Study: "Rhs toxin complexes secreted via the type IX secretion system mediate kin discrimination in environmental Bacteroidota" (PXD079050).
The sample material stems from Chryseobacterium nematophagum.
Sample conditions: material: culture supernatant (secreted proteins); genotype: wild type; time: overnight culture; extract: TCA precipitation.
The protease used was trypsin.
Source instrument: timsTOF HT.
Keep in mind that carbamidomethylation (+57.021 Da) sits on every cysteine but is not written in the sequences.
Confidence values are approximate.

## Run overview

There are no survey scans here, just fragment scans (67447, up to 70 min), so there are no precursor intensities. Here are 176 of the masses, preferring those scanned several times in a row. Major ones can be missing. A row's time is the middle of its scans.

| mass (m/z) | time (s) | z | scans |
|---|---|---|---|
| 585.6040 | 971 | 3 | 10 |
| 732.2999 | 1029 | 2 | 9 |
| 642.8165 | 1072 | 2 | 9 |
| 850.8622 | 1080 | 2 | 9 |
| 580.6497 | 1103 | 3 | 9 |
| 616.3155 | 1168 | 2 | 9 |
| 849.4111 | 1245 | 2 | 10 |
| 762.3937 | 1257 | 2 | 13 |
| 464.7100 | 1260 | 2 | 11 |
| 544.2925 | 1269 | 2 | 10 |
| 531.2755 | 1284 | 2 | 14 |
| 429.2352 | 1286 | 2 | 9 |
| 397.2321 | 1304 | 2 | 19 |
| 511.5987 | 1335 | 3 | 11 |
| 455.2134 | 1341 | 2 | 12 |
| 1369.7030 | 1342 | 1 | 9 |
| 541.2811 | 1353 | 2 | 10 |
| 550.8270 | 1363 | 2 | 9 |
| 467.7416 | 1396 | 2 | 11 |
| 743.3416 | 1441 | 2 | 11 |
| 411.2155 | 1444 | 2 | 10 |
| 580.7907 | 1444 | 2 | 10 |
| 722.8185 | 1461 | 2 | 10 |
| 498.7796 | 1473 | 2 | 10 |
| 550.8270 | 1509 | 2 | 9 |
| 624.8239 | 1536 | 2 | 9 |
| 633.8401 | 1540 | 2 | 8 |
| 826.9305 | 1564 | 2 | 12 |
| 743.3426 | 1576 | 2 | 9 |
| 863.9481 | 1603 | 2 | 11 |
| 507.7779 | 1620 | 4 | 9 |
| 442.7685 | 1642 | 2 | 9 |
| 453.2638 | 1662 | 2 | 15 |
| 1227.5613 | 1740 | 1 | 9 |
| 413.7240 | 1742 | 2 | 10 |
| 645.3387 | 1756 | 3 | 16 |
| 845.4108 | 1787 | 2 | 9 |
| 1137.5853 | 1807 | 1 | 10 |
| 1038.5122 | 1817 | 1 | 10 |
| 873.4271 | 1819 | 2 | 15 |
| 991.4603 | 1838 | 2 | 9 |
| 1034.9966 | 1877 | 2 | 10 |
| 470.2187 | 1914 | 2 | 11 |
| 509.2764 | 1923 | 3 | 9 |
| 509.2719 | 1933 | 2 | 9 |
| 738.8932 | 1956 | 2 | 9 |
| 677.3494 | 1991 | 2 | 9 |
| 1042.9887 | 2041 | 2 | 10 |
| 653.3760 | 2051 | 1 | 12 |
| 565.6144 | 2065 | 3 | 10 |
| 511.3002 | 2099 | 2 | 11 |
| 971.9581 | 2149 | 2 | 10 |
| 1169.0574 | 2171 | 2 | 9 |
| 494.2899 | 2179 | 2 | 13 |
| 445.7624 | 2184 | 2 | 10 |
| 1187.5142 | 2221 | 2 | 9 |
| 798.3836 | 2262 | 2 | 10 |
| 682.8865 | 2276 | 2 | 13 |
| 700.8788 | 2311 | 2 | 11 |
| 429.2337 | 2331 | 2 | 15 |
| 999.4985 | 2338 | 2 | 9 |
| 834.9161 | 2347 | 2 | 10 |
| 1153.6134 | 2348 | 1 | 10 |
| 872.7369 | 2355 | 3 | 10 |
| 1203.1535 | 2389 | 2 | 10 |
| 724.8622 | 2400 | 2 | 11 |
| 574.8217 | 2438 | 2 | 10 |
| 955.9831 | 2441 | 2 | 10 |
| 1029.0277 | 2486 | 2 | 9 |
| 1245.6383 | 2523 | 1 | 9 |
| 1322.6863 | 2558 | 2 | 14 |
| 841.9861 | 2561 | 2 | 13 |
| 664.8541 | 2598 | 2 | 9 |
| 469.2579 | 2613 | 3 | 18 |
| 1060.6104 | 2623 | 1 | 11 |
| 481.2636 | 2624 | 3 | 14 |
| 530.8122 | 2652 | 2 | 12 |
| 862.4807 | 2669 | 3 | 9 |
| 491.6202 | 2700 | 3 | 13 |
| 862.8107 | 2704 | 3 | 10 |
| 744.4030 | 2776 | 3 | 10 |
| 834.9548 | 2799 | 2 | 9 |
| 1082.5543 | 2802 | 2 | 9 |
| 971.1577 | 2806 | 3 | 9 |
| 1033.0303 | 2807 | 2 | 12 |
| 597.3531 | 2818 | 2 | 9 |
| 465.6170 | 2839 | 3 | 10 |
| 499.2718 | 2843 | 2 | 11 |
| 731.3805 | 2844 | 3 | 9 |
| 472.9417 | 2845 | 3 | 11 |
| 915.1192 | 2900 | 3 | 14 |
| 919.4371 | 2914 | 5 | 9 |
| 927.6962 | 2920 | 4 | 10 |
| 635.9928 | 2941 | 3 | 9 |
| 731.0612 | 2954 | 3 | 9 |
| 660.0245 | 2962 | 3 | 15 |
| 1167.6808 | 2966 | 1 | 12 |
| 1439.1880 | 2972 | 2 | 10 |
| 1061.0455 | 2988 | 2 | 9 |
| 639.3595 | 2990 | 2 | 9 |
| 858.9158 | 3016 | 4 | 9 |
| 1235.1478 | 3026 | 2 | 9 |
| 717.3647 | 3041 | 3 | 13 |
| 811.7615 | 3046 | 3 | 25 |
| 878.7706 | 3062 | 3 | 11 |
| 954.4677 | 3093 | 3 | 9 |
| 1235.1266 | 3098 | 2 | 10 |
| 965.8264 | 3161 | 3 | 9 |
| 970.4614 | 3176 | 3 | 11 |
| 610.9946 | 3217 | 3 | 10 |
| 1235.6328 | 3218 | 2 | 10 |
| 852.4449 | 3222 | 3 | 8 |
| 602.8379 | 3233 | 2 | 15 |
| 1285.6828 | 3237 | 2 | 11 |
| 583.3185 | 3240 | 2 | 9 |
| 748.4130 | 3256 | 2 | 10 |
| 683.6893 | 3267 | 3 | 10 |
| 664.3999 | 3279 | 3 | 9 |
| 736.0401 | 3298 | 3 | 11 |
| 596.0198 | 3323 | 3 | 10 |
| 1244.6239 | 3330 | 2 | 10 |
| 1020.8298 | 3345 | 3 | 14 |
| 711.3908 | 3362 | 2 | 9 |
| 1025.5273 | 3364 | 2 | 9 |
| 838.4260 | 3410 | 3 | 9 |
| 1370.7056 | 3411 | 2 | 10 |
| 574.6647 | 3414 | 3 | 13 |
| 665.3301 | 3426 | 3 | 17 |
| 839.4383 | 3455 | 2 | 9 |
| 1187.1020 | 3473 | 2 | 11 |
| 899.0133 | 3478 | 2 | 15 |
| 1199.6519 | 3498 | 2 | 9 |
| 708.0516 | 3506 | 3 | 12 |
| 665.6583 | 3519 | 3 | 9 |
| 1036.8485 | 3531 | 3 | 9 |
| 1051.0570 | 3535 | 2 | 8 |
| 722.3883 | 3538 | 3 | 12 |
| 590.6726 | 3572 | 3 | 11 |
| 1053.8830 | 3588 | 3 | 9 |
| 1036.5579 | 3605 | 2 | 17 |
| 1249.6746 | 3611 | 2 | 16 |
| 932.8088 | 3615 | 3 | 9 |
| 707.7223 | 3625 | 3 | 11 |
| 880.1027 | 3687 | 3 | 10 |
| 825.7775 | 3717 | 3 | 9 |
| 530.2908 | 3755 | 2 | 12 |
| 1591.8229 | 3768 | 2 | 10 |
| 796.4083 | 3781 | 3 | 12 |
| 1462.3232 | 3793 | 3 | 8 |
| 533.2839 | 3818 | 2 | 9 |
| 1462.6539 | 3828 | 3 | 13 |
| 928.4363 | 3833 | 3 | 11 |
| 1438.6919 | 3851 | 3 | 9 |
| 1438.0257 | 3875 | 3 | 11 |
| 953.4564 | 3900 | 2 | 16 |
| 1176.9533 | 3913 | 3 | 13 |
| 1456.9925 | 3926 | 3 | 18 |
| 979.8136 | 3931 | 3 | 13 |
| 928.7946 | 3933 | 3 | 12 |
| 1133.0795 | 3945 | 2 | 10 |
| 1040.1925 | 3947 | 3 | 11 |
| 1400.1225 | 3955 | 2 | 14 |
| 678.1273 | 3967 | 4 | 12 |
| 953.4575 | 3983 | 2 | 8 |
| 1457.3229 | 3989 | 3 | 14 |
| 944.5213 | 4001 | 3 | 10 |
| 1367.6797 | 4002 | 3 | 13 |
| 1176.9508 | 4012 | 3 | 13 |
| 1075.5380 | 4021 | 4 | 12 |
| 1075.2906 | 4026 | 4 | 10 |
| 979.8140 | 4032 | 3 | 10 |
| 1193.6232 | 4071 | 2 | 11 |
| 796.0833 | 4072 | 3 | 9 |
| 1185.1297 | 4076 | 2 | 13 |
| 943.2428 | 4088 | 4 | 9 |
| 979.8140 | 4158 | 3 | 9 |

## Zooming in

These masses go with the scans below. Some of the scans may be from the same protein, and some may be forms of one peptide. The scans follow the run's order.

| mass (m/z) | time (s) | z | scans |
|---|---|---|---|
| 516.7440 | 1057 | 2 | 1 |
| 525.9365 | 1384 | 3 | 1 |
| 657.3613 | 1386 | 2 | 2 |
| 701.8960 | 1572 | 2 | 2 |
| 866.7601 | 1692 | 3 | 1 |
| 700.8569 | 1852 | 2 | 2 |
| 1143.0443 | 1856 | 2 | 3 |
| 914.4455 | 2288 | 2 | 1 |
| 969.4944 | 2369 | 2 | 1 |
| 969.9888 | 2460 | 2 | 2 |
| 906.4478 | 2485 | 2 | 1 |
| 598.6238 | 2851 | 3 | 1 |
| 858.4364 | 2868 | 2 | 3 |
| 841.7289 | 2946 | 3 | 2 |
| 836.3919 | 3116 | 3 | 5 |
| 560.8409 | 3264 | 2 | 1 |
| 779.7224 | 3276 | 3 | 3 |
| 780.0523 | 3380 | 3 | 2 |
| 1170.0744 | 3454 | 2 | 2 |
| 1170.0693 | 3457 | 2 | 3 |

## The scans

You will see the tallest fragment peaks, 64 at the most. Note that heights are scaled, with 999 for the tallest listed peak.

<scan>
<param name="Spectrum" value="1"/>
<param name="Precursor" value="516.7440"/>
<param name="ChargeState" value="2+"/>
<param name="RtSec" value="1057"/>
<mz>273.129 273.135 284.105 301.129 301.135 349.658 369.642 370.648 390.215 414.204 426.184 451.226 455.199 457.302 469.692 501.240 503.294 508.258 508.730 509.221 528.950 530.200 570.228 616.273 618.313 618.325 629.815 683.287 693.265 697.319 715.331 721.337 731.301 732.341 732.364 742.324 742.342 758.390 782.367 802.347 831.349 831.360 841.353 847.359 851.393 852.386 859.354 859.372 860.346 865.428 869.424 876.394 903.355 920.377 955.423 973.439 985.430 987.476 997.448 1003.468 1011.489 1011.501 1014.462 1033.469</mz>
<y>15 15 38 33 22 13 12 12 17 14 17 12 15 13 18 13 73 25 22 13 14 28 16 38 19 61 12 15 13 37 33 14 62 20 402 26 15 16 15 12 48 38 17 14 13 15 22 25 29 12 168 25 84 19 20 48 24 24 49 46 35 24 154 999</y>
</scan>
Fragment annotation: 273.135 -> a2; 301.129 -> b2; 390.215 -> y3; 503.294 -> y4; 530.200 -> b4; 618.325 -> y5; 715.331 -> y6-NH3; 732.364 -> y6; 841.353 -> b7-NH3; 869.424 -> y7
Match: YHNDLNTR, probability 99%
Protein: Sugar kinase (D1632_14255, A0A3M7LBB5)

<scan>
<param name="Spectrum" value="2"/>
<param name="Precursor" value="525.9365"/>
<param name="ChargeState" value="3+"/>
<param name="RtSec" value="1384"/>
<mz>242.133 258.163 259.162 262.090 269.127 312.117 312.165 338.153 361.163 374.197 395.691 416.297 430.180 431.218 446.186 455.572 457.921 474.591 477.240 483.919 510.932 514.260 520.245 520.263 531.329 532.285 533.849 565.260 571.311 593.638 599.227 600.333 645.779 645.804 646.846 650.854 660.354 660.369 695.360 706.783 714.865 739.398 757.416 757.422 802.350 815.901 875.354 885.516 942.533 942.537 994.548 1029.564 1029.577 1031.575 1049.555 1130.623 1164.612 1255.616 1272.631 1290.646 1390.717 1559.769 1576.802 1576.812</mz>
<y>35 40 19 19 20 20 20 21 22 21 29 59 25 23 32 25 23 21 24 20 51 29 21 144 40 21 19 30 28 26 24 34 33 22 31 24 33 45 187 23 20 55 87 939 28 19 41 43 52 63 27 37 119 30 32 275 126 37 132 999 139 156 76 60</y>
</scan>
Fragment annotation: 258.163 -> a2; 416.297 -> y3; 446.186 -> b3; 520.263 -> parent-NH3^3; 531.329 -> y4; 660.369 -> y5; 695.360 -> y12^2; 757.422 -> y6; 802.350 -> b7-NH3; 885.516 -> y7; 942.537 -> y8; 1029.564 -> y9; 1130.623 -> y10; 1272.631 -> y11-H2O; 1290.646 -> y11
Match: WVCTSGKPEDLKR, probability 99%
Protein: Urocanate hydratase (hutU, A0A3M7LAC7)

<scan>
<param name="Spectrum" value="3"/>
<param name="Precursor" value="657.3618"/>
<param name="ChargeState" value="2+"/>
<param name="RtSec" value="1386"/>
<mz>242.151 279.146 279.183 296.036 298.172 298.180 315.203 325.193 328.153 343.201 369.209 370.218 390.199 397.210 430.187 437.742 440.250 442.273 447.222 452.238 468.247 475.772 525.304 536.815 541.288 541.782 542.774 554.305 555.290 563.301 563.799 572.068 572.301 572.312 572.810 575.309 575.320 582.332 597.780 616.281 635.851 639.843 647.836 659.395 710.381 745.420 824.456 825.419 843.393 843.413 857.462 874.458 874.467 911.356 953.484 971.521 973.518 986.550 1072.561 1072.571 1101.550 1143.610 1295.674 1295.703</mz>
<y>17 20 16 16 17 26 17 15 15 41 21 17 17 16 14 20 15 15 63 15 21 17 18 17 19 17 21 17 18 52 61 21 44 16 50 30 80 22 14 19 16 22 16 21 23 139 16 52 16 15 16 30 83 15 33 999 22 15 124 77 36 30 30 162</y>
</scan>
Fragment annotation: 242.151 -> b3; 315.203 -> a4; 325.193 -> b4-H2O; 328.153 -> int TPE; 343.201 -> b4; 390.199 -> y3; 397.210 -> int PEGI; 430.187 -> y4-NH3; 437.742 -> y8^2; 440.250 -> b5; 447.222 -> y4; 525.304 -> int PEGIK; 563.301 -> y11-H2O^2; 563.799 -> y11-NH3^2; 572.301 -> y11^2; 575.309 -> y5; 745.420 -> y7; 874.467 -> y8; 971.521 -> y9; 1072.561 -> y10; 1143.610 -> y11
Match: GIATPEGIKGQDK, probability 99%
Protein: DUF4292 domain-containing protein (D1632_04435, A0A3M7LCF6)

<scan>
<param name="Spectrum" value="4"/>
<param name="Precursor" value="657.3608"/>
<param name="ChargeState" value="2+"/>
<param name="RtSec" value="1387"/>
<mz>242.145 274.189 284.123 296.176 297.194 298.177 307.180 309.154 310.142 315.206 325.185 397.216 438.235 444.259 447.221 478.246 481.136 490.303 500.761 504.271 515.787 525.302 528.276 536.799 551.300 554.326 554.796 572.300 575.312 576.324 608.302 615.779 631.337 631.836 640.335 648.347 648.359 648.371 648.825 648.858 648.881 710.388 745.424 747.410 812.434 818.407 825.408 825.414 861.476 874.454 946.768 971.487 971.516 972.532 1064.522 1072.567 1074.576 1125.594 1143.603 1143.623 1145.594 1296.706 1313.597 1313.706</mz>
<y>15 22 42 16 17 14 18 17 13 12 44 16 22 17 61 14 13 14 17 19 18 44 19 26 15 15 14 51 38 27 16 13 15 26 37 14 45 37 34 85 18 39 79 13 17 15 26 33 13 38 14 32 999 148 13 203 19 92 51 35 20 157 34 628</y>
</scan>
Same precursor as scan 3 and at about the same time. Shared peaks include scan 3's y4, y5, y7, y8, y9, y10, y11 and y11^2.
Fragment annotation: 284.123 -> int PEG; 325.185 -> b4-H2O; 447.221 -> y4; 525.302 -> int PEGIK; 528.276 -> y10-NH3^2; 572.300 -> y11^2; 575.312 -> y5; 608.302 -> b7-H2O; 648.347 -> parent-H2O^2; 745.424 -> y7; 874.454 -> y8; 971.516 -> y9; 1072.567 -> y10; 1125.594 -> y11-H2O; 1143.603 -> y11; 1313.706 -> parent
Match: GIATPEGIKGQDK, probability 99%
Protein: DUF4292 domain-containing protein (D1632_04435, A0A3M7LCF6)

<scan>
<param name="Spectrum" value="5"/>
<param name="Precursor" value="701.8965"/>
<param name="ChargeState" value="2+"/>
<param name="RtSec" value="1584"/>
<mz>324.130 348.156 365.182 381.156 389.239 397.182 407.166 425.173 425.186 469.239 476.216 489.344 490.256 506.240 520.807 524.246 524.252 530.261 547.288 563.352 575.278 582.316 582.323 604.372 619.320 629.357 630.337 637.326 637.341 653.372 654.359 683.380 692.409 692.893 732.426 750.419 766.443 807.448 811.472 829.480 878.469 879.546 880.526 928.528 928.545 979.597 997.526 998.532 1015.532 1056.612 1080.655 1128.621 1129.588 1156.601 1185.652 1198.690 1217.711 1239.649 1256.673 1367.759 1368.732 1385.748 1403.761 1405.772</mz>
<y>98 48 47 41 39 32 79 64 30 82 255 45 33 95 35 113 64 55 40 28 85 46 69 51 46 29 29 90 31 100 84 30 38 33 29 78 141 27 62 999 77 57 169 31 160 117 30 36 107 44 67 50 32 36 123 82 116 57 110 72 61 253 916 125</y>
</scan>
Fragment annotation: no ion series assigned
Match: unknown
Seems to contain ions of: FAEQVPQDKITK (2+, m/z 702.38): 348.156 -> b3; 476.216 -> b4; 575.278 -> b5; 732.426 -> y6; 829.480 -> y7; 928.545 -> y8; 1056.612 -> y9; 1156.601 -> b10; 1185.652 -> y10

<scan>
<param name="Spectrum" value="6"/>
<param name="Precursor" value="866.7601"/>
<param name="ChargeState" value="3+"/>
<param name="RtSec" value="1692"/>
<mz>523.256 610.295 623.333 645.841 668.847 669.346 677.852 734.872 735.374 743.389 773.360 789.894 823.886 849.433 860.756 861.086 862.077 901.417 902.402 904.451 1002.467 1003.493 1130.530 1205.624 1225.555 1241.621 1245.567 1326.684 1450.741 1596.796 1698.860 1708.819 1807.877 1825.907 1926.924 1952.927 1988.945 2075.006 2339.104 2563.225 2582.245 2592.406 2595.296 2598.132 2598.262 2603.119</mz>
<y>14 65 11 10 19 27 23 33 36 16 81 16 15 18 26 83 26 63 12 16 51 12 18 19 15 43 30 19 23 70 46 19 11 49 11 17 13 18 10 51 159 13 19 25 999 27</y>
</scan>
Fragment annotation: 523.256 -> y4; 610.295 -> y5; 668.847 -> b13-H2O^2; 669.346 -> b13-NH3^2; 677.852 -> b13^2; 734.872 -> b14^2; 735.374 -> b14^2 isotope; 773.360 -> y6; 789.894 -> b15-H2O^2; 823.886 -> y14^2; 849.433 -> b16^2; 860.756 -> parent-H2O^3; 861.086 -> parent-NH3^3; 901.417 -> y7; 904.451 -> b17-H2O^2; 1002.467 -> y8; 1130.530 -> y9; 1241.621 -> b12; 1450.741 -> b14-H2O; 1596.796 -> b15; 1807.877 -> b17-H2O; 1825.907 -> b17; 1988.945 -> b18; 2598.262 -> parent
Match: EGKGHITTQSTTLNQTQYSFNSR, probability 90%
Protein: OsmC family peroxiredoxin (D1632_03025, A0A3M7LFJ7)

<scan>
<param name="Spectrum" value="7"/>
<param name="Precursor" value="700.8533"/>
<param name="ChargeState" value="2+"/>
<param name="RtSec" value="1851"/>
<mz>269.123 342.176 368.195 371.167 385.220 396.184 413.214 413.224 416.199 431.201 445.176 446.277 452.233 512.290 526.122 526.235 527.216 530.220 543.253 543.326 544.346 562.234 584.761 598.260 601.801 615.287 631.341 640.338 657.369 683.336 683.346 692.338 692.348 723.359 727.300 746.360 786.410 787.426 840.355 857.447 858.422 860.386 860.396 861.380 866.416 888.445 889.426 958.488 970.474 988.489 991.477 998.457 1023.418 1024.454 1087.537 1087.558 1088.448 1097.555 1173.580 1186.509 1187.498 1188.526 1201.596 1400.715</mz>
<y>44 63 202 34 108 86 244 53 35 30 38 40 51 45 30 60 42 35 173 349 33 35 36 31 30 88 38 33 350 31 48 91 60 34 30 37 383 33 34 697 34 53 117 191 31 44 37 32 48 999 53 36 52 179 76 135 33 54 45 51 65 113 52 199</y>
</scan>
Fragment annotation: 342.176 -> int GANV; 385.220 -> a5; 396.184 -> b5-NH3; 413.214 -> b5; 416.199 -> int ANVM; 446.277 -> y4; 543.326 -> y5; 598.260 -> b7-NH3; 615.287 -> b7; 640.338 -> y6-NH3; 657.369 -> y6; 692.338 -> parent-NH3^2; 786.410 -> y7; 857.447 -> y8; 970.474 -> y9-H2O; 988.489 -> y9; 1087.558 -> y10; 1201.596 -> y11
Match: AGANVMAENPTLGR, probability 99%
Protein: Urocanate hydratase (hutU, A0A3M7LAC7)

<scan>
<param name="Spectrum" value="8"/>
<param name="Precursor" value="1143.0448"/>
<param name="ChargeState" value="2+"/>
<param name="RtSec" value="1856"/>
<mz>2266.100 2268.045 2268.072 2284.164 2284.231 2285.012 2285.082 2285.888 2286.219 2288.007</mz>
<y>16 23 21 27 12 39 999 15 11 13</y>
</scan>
Fragment annotation: 2285.082 -> parent
Match: GHITTQ[Deamidated]STTLNQTQYSFNSR, probability 10%; alternatively GHITTQSTTLNQ[Deamidated]TQYSFNSR, probability 10%; alternatively GHITTQSTTLNQTQ[Deamidated]YSFNSR, probability 10%; alternatively GHITTQSTTLNQTQYSFNSR selected as M+1, probability 5%
Protein: OsmC family peroxiredoxin (D1632_03025, A0A3M7LFJ7), if the peptide is right

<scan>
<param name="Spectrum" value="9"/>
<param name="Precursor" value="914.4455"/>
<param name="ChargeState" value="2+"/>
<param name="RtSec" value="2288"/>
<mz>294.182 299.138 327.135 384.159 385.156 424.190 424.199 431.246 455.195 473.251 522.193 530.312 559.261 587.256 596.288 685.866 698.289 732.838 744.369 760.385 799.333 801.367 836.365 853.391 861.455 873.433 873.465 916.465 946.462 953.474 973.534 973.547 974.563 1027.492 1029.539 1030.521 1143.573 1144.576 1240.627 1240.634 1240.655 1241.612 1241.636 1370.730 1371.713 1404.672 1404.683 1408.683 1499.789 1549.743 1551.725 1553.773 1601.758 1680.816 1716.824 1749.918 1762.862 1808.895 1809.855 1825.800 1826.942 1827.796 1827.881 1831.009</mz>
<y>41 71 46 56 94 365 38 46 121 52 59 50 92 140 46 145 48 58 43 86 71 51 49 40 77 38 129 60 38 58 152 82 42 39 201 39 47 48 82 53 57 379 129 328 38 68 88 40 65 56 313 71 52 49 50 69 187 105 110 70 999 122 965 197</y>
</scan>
Fragment annotation: 294.182 -> y2; 424.190 -> b3; 431.246 -> y3; 530.312 -> y4; 559.261 -> a4; 587.256 -> b4; 861.455 -> y7; 1029.539 -> y9; 1143.573 -> y10; 1144.576 -> y10 isotope; 1240.634 -> y11; 1241.636 -> y11 isotope
Match: YIM[Oxidation]YPNPATETVHFK selected as M+1, probability 90%
Protein: T9SS C-terminal target domain-containing protein (D1632_17135, A0A3M7L7G4)

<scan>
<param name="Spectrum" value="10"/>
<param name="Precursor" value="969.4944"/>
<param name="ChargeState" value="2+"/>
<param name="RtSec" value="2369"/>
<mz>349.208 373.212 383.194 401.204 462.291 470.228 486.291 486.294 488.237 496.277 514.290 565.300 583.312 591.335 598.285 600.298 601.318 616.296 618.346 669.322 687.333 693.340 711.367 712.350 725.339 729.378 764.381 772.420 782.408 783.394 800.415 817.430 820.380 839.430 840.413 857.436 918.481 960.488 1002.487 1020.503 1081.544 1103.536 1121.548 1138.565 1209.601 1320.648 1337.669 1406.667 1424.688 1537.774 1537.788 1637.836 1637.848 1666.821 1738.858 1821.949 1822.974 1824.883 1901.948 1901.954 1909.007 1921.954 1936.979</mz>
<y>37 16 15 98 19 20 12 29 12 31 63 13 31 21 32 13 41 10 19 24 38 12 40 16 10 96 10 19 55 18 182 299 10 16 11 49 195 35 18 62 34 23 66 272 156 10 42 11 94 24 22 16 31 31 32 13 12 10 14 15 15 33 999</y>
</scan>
Fragment annotation: 349.208 -> y3; 383.194 -> b4-H2O; 401.204 -> b4; 462.291 -> y4; 486.294 -> a5; 496.277 -> b5-H2O; 514.290 -> b5; 583.312 -> b6-H2O; 591.335 -> y5; 601.318 -> b6; 711.367 -> b7-H2O; 712.350 -> b7-NH3; 729.378 -> b7; 772.420 -> a8; 782.408 -> b8-H2O; 783.394 -> b8-NH3; 800.415 -> b8; 817.430 -> y7; 839.430 -> b9-H2O; 840.413 -> b9-NH3; 857.436 -> b9; 918.481 -> y8; 960.488 -> parent-H2O^2; 1002.487 -> b10-H2O; 1020.503 -> b10; 1081.544 -> y9; 1103.536 -> b11-H2O; 1121.548 -> b11; 1138.565 -> y10; 1209.601 -> y11; 1337.669 -> y12; 1406.667 -> y13-H2O; 1424.688 -> y13; 1537.774 -> y14; 1666.821 -> y15; 1824.883 -> y17
Match: LSAELSQAGYTPEELTTK, probability 99%
Protein: OsmC family peroxiredoxin (D1632_03025, A0A3M7LFJ7)

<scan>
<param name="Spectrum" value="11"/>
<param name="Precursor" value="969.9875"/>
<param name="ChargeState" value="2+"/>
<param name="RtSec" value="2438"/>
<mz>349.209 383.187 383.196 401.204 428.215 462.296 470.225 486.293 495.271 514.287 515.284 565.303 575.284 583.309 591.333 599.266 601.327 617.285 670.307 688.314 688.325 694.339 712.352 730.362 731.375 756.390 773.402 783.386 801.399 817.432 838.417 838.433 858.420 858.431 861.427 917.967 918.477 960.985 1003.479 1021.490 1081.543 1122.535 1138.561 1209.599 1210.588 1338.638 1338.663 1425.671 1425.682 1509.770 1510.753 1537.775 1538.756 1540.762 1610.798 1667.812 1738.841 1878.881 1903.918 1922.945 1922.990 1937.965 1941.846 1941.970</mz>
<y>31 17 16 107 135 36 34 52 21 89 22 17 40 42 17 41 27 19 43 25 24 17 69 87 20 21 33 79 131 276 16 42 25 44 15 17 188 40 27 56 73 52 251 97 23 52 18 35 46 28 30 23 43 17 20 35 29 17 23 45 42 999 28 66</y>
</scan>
Compared with scan 10, the neutral mass is about 0.99 Da heavier. Shared peaks include that scan's y3, y4, y5, y7, y8, y9, y10 and y11. Moved by the same mass: scan 10's b7 to 730.362, b8 to 801.399, b9 to 858.420, b10 to 1021.490, b11 to 1122.535.
Fragment annotation: 349.209 -> y3; 383.196 -> b4-H2O; 401.204 -> b4; 462.296 -> y4; 486.293 -> a5; 514.287 -> b5; 583.309 -> b6-H2O; 591.333 -> y5; 601.327 -> b6; 712.352 -> b7-H2O; 730.362 -> b7; 773.402 -> a8; 783.386 -> b8-H2O; 801.399 -> b8; 817.432 -> y7; 858.420 -> b9; 918.477 -> y8; 960.985 -> parent-H2O^2; 1003.479 -> b10-H2O; 1021.490 -> b10; 1081.543 -> y9; 1122.535 -> b11; 1138.561 -> y10; 1209.599 -> y11; 1338.638 -> y12; 1425.671 -> y13; 1538.756 -> y14; 1667.812 -> y15; 1738.841 -> y16
Match: LSAELSQ[Deamidated]AGYTPEELTTK, probability 99%
Protein: OsmC family peroxiredoxin (D1632_03025, A0A3M7LFJ7)

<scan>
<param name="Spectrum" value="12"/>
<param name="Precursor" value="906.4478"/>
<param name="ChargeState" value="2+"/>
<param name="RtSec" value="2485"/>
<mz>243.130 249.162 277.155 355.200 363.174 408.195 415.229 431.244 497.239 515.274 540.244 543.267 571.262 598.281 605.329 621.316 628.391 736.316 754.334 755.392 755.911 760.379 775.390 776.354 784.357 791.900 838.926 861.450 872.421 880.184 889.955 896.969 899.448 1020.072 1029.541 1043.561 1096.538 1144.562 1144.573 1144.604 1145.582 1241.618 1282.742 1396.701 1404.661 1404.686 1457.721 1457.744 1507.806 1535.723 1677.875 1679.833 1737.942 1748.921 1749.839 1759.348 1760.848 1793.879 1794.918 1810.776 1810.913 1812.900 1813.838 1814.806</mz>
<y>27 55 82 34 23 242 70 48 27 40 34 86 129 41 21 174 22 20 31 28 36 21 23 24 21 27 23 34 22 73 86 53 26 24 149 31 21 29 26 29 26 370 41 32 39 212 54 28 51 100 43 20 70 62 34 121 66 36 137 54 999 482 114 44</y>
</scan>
Fragment annotation: 249.162 -> a2; 277.155 -> b2; 408.195 -> b3; 543.267 -> y8^2; 571.262 -> b4; 598.281 -> int MYRF; 621.316 -> y9^2; 1241.618 -> y9; 1404.661 -> y10; 1535.723 -> y11
Match: IYMYRFRPDYEMK, probability 40%; alternatively YIMYPNPATETVHFK selected as M+1, probability 20%
Protein: Urocanate hydratase (hutU, A0A3M7LAC7), if the peptide is right

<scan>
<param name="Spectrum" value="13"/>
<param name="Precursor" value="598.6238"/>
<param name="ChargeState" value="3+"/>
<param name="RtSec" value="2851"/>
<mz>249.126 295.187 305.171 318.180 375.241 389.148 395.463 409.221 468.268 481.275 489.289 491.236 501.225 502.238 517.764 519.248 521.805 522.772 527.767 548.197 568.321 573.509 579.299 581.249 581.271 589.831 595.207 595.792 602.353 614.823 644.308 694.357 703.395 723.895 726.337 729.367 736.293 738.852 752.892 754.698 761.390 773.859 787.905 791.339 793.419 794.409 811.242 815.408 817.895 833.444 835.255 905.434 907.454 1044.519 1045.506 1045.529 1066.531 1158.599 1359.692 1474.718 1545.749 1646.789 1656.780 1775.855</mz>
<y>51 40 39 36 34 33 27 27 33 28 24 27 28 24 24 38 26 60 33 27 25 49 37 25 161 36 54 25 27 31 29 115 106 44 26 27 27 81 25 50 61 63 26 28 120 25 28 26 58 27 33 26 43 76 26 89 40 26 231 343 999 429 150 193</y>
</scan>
Fragment annotation: 249.126 -> b2; 389.148 -> int ADMA; 409.221 -> y3; 501.225 -> b9^2; 522.772 -> y9^2; 579.299 -> y10^2; 581.271 -> y5; 614.823 -> y11^2; 694.357 -> y6; 793.419 -> y7; 907.454 -> y8; 1044.519 -> y9; 1045.529 -> y9 isotope; 1359.692 -> y12; 1474.718 -> y13; 1545.749 -> y14; 1646.789 -> y15
Match: FTADMAIHNVIGDSFR, probability 99%
Protein: Urocanate hydratase (hutU, A0A3M7LAC7)

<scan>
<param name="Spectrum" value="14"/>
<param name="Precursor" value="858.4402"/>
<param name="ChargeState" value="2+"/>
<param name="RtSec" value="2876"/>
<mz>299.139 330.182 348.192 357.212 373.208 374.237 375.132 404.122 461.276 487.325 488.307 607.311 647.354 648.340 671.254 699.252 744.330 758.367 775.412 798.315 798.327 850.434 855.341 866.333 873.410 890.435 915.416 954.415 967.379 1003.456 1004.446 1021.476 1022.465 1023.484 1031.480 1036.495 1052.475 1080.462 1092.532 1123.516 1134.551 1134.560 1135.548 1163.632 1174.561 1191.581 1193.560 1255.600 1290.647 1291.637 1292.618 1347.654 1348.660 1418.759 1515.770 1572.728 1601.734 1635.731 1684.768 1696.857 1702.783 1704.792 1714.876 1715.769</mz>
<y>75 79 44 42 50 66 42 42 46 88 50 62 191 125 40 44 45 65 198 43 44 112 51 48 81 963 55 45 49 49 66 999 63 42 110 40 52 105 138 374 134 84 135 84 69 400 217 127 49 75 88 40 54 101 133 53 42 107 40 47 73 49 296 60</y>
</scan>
Fragment annotation: 330.182 -> b3-H2O; 348.192 -> b3; 373.208 -> y3; 461.276 -> b4; 607.311 -> y5; 758.367 -> y14^2; 850.434 -> y8; 1092.532 -> y11; 1255.600 -> y12; 1515.770 -> y14
Match: LSFIYGNASGVSFPEK, probability 90%
Protein: T9SS C-terminal target domain-containing protein (D1631_13130, A0A3M7THP5)

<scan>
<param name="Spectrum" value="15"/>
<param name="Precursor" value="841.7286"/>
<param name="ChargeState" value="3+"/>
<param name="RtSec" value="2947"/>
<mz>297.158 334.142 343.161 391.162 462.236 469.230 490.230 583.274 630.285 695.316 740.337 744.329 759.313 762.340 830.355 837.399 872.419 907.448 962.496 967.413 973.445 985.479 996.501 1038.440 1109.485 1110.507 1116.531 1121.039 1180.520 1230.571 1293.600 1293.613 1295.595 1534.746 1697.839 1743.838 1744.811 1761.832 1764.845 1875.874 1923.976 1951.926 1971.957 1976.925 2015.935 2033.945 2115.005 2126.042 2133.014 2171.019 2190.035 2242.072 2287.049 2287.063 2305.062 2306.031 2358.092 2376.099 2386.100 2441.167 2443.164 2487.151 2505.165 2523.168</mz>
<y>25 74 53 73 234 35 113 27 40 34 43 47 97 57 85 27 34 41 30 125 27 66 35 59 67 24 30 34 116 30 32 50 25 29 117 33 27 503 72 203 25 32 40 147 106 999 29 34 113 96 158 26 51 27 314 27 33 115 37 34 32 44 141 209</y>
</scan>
Fragment annotation: 334.142 -> b3; 343.161 -> int ADGV; 391.162 -> b4; 462.236 -> a5; 469.230 -> int PEEL; 490.230 -> b5; 630.285 -> b7-H2O; 695.316 -> y6-CH4SO; 744.329 -> b8-H2O; 759.313 -> y6; 762.340 -> b8; 830.355 -> y7; 872.419 -> y16-H2O^2; 967.413 -> y8; 1109.485 -> y10; 1116.531 -> y11-CH4SO; 1180.520 -> y11; 1230.571 -> b12; 1293.613 -> y12; 1697.839 -> y16-CH4SO; 1744.811 -> y16-NH3; 1761.832 -> y16; 1764.845 -> b18; 1875.874 -> y17; 1976.925 -> y18; 2015.935 -> y19-H2O; 2033.945 -> y19; 2115.005 -> y20-H2O; 2126.042 -> y21-CH4SO; 2133.014 -> y20; 2190.035 -> y21; 2287.049 -> y22-H2O; 2305.062 -> y22; 2358.092 -> y23-H2O; 2376.099 -> y23; 2523.168 -> parent
Match: FADGVGTNPEELLAAAHAGCFTM[Oxidation]K, probability 99%
Protein: OsmC family peroxiredoxin (D1632_03025, A0A3M7LFJ7)

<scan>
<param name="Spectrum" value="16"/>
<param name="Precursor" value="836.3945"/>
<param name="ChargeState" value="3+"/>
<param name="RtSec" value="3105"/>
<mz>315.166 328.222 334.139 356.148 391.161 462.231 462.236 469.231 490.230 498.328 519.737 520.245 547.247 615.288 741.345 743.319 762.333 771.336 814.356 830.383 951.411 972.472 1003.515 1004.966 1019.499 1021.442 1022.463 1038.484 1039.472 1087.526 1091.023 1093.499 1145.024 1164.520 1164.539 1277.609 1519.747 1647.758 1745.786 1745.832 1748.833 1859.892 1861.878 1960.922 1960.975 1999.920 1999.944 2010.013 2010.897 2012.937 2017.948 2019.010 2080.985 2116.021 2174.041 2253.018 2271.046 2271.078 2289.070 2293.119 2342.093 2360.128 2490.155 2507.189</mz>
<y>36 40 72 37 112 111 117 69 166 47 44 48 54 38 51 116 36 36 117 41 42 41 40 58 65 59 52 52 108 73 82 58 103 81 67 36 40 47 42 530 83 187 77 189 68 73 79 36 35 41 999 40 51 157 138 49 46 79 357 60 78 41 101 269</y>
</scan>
Compared with scan 15, the neutral mass is about 16.00 Da lighter. Recurring here: that scan's b3, b4, b5 and b8. Shifted by that mass: scan 15's y6 to 743.319, y7 to 814.356, y8 to 951.411, y10 to 1093.499, y11 to 1164.520.
Fragment annotation: 315.166 -> int GVGT; 334.139 -> b3; 391.161 -> b4; 462.236 -> a5; 469.231 -> int PEEL; 490.230 -> b5; 547.247 -> b6; 743.319 -> y6; 762.333 -> b8; 814.356 -> y7; 830.383 -> parent-H2O^3; 951.411 -> y8; 972.472 -> y18-NH3^2; 1022.463 -> y9; 1087.526 -> y21^2; 1093.499 -> y10; 1145.024 -> y22^2; 1164.520 -> y11; 1277.609 -> y12; 1519.747 -> y14; 1745.832 -> y16; 1859.892 -> y17; 1960.922 -> y18; 1999.944 -> y19-H2O; 2017.948 -> y19; 2174.041 -> y21; 2271.046 -> y22-H2O; 2289.070 -> y22; 2342.093 -> y23-H2O; 2360.128 -> y23
Match: FADGVGTNPEELLAAAHAGCFTMK, probability 99%
Protein: OsmC family peroxiredoxin (D1632_03025, A0A3M7LFJ7)

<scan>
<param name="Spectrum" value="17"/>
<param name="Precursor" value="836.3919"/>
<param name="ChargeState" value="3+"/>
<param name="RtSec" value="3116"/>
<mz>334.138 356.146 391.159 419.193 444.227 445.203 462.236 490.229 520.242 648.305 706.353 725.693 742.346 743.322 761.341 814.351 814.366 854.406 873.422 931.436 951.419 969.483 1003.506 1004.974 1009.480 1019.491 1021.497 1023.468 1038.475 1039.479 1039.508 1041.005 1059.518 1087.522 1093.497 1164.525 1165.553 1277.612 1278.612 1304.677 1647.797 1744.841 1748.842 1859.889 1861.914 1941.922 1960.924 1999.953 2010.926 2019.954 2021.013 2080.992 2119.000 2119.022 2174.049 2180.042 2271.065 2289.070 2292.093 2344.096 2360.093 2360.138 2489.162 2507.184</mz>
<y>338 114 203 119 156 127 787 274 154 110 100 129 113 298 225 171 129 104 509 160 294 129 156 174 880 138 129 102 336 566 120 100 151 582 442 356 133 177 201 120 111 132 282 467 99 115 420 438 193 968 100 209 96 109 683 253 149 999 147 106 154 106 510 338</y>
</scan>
Same precursor as scan 16 and at about the same time. Shared peaks include scan 16's y11, y12, y17, y18, y21, y21^2, y22 and y23.
Fragment annotation: 334.138 -> b3; 356.146 -> int PEE; 391.159 -> b4; 462.236 -> a5; 490.229 -> b5; 648.305 -> b7; 743.322 -> y6; 814.351 -> y7; 873.422 -> y16^2; 951.419 -> y8; 1009.480 -> y19^2; 1087.522 -> y21^2; 1093.497 -> y10; 1164.525 -> y11; 1277.612 -> y12; 1278.612 -> y12 isotope; 1859.889 -> y17; 1960.924 -> y18; 1999.953 -> y19-H2O; 2174.049 -> y21; 2271.065 -> y22-H2O; 2289.070 -> y22; 2360.093 -> y23; 2507.184 -> parent
Match: FADGVGTNPEELLAAAHAGCFTMK, probability 99%
Protein: OsmC family peroxiredoxin (D1632_03025, A0A3M7LFJ7)

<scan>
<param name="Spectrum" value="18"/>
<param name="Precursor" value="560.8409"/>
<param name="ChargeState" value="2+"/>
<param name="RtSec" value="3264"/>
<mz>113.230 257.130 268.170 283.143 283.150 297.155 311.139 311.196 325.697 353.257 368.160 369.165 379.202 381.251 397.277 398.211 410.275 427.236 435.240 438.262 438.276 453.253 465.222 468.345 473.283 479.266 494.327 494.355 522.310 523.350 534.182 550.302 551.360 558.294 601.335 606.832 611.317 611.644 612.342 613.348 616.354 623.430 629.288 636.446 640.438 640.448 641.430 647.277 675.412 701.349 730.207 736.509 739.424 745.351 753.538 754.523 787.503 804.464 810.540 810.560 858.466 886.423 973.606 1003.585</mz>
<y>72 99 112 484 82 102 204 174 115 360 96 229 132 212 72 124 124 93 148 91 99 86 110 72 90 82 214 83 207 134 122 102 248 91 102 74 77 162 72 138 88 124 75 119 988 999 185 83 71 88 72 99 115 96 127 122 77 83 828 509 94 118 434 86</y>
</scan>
Fragment annotation: 283.143 -> a2; 311.139 -> b2; 368.160 -> b3; 381.251 -> int LPGL; 397.277 -> int GLII; 640.438 -> y6; 810.540 -> y8; 973.606 -> y9
Match: FYGLPGLIIK, probability 90%
Protein: GLPGLI family protein (D1632_12230, A0A3M7L8P4)

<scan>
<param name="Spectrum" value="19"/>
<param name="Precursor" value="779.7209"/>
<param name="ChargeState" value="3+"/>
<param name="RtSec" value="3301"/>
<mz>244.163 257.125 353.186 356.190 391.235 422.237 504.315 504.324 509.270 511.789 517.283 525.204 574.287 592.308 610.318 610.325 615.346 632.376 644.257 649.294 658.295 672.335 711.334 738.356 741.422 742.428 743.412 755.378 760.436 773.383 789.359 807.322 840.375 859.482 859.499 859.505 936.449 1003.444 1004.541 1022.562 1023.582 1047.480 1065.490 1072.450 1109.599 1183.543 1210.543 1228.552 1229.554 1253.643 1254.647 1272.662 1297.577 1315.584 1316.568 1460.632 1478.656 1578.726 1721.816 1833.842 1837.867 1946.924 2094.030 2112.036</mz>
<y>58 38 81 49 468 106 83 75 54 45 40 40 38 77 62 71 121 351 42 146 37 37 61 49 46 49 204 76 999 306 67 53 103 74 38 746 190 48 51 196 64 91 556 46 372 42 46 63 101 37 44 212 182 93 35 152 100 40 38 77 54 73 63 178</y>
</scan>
Fragment annotation: 244.163 -> y2; 257.125 -> int QQ; 356.190 -> int VQQ; 391.235 -> y3; 422.237 -> b5; 504.315 -> y4; 509.270 -> b6; 511.789 -> y8^2; 592.308 -> b7-H2O; 610.318 -> b7; 615.346 -> y5-NH3; 632.376 -> y5; 711.334 -> int PVSTYY; 743.412 -> y6-NH3; 755.378 -> b8-H2O; 760.436 -> y6; 773.383 -> b8; 859.505 -> y7; 936.449 -> b9; 1022.562 -> y8; 1047.480 -> b10-H2O; 1065.490 -> b10; 1109.599 -> y9; 1210.543 -> b11-H2O; 1228.552 -> b11; 1254.647 -> y10-H2O; 1272.662 -> y10; 1297.577 -> b12-H2O; 1315.584 -> b12; 1460.632 -> b13-H2O; 1478.656 -> b13; 1833.842 -> b16; 1946.924 -> b17; 2094.030 -> y17-H2O; 2112.036 -> y17
Match: GPAPVSTYYEYSYVQQIFPK, probability 99%
Protein: T9SS C-terminal target domain-containing protein (D1631_13130, A0A3M7THP5)

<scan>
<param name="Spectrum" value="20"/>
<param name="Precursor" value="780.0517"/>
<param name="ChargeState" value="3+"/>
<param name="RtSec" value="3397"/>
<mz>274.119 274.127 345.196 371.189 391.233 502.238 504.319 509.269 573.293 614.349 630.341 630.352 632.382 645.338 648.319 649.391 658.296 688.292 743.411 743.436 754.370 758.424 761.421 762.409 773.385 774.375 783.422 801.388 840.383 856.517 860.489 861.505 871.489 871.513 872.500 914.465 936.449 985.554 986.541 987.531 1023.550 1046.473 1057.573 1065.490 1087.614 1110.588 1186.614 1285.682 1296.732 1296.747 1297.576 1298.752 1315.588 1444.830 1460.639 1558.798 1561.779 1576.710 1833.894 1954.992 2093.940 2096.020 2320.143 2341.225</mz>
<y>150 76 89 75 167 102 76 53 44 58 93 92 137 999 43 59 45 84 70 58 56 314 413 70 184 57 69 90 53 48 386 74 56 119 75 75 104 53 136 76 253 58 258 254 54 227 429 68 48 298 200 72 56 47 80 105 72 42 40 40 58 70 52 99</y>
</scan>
Compared with scan 19, this peptide measures about 0.99 Da heavier. The peaks in common include scan 19's b6, b8, b9, b10, b12, y3, y4 and y5. Moved by the same mass: scan 19's y6 to 761.421, y7 to 860.489, y8 to 1023.550, y9 to 1110.588.
Fragment annotation: 391.233 -> y3; 504.319 -> y4; 509.269 -> b6; 632.382 -> y5; 761.421 -> y6; 773.385 -> b8; 774.375 -> parent-NH3^3; 860.489 -> y7; 936.449 -> b9; 1023.550 -> y8; 1065.490 -> b10; 1110.588 -> y9; 1297.576 -> b12-H2O; 1315.588 -> b12; 1460.639 -> b13-H2O
Match: GPAPVSTYYEYSYVQ[Deamidated]QIFPK, probability 98%
Protein: T9SS C-terminal target domain-containing protein (D1631_13130, A0A3M7THP5)

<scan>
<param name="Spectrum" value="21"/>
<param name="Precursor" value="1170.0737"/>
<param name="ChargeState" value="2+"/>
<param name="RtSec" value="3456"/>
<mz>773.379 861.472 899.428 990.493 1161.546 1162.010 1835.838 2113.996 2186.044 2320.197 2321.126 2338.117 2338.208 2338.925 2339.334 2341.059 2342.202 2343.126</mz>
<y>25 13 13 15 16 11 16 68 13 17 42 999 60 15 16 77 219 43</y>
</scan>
Fragment annotation: 773.379 -> b8; 861.472 -> y7; 1161.546 -> parent-NH3^2; 2113.996 -> y17
Match: GPAPVSTYYEYSYVQ[Deamidated]Q[Deamidated]IFPK, probability 40%; alternatively GPAPVSTYYEYSYVQQ[Deamidated]IFPK selected as M+1, probability 10%; alternatively GPAPVSTYYEYSYVQ[Deamidated]QIFPK selected as M+1, probability 5%
Protein: T9SS C-terminal target domain-containing protein (D1631_13130, A0A3M7THP5), if the peptide is right

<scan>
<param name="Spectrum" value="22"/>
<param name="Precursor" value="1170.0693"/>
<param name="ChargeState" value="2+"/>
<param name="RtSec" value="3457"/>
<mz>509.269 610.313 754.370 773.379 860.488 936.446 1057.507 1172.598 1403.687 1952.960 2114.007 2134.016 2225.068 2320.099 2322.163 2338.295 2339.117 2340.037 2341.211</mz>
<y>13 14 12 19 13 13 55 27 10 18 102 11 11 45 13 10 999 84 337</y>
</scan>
Fragment annotation: no ion series assigned
Match: no peptide assigned

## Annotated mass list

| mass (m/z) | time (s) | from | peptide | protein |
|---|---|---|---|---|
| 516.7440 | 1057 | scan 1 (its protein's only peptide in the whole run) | YHNDLNTR | Sugar kinase (A0A3M7LBB5) (rests on one peptide) |
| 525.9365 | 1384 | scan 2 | WVCTSGKPEDLKR | hutU |
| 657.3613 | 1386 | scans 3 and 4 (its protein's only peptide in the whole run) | GIATPEGIKGQDK | DUF4292 domain-containing protein (A0A3M7LCF6) (rests on one peptide) |
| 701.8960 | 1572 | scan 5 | unassigned | - |
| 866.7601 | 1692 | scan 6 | EGKGHITTQSTTLNQTQYSFNSR | OsmC family peroxiredoxin (A0A3M7LFJ7) |
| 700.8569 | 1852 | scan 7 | AGANVMAENPTLGR | hutU |
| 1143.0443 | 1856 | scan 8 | GHITTQ[Deamidated]STTLNQTQYSFNSR (only a guess) | OsmC family peroxiredoxin (A0A3M7LFJ7), if the peptide is right |
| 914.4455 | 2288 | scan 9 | YIM[Oxidation]YPNPATETVHFK selected as M+1 | T9SS C-terminal target domain-containing protein (A0A3M7L7G4) |
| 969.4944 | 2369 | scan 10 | LSAELSQAGYTPEELTTK | OsmC family peroxiredoxin (A0A3M7LFJ7) |
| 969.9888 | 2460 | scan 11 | LSAELSQ[Deamidated]AGYTPEELTTK | OsmC family peroxiredoxin (A0A3M7LFJ7) |
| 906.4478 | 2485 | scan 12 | IYMYRFRPDYEMK (only a guess) | hutU, if the peptide is right |
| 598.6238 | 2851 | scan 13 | FTADMAIHNVIGDSFR | hutU |
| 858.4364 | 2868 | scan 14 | LSFIYGNASGVSFPEK | T9SS C-terminal target domain-containing protein (A0A3M7THP5) |
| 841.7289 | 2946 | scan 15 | FADGVGTNPEELLAAAHAGCFTM[Oxidation]K | OsmC family peroxiredoxin (A0A3M7LFJ7) |
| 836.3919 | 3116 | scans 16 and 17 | FADGVGTNPEELLAAAHAGCFTMK | OsmC family peroxiredoxin (A0A3M7LFJ7) |
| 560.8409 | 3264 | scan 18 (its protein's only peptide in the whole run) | FYGLPGLIIK | GLPGLI family protein (A0A3M7L8P4) (rests on one peptide) |
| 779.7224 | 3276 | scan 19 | GPAPVSTYYEYSYVQQIFPK | T9SS C-terminal target domain-containing protein (A0A3M7THP5) |
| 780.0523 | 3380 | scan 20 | GPAPVSTYYEYSYVQ[Deamidated]QIFPK | T9SS C-terminal target domain-containing protein (A0A3M7THP5) |
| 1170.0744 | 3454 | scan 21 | GPAPVSTYYEYSYVQ[Deamidated]Q[Deamidated]IFPK (only a guess) | T9SS C-terminal target domain-containing protein (A0A3M7THP5), if the peptide is right |
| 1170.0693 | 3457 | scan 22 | unassigned | - |

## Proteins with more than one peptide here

- Scans 2, 7 and 13: 3 peptides of Urocanate hydratase (hutU, A0A3M7LAC7). These scans cover residues 406-419, 445-457 and 559-574 of its 661 residues. Scan 12 may belong here too.
- Scans 6, 10, 11, 15, 16 and 17: 3 peptides of OsmC family peroxiredoxin (D1632_03025, A0A3M7LFJ7). These scans cover residues 15-79 of its 138 residues. Scan 8 may belong here too.
- Scans 14, 19 and 20: 2 peptides of T9SS C-terminal target domain-containing protein (D1631_13130, A0A3M7THP5). These scans cover residues 29-48 and 469-484 of its 877 residues. Scan 21 may belong here too.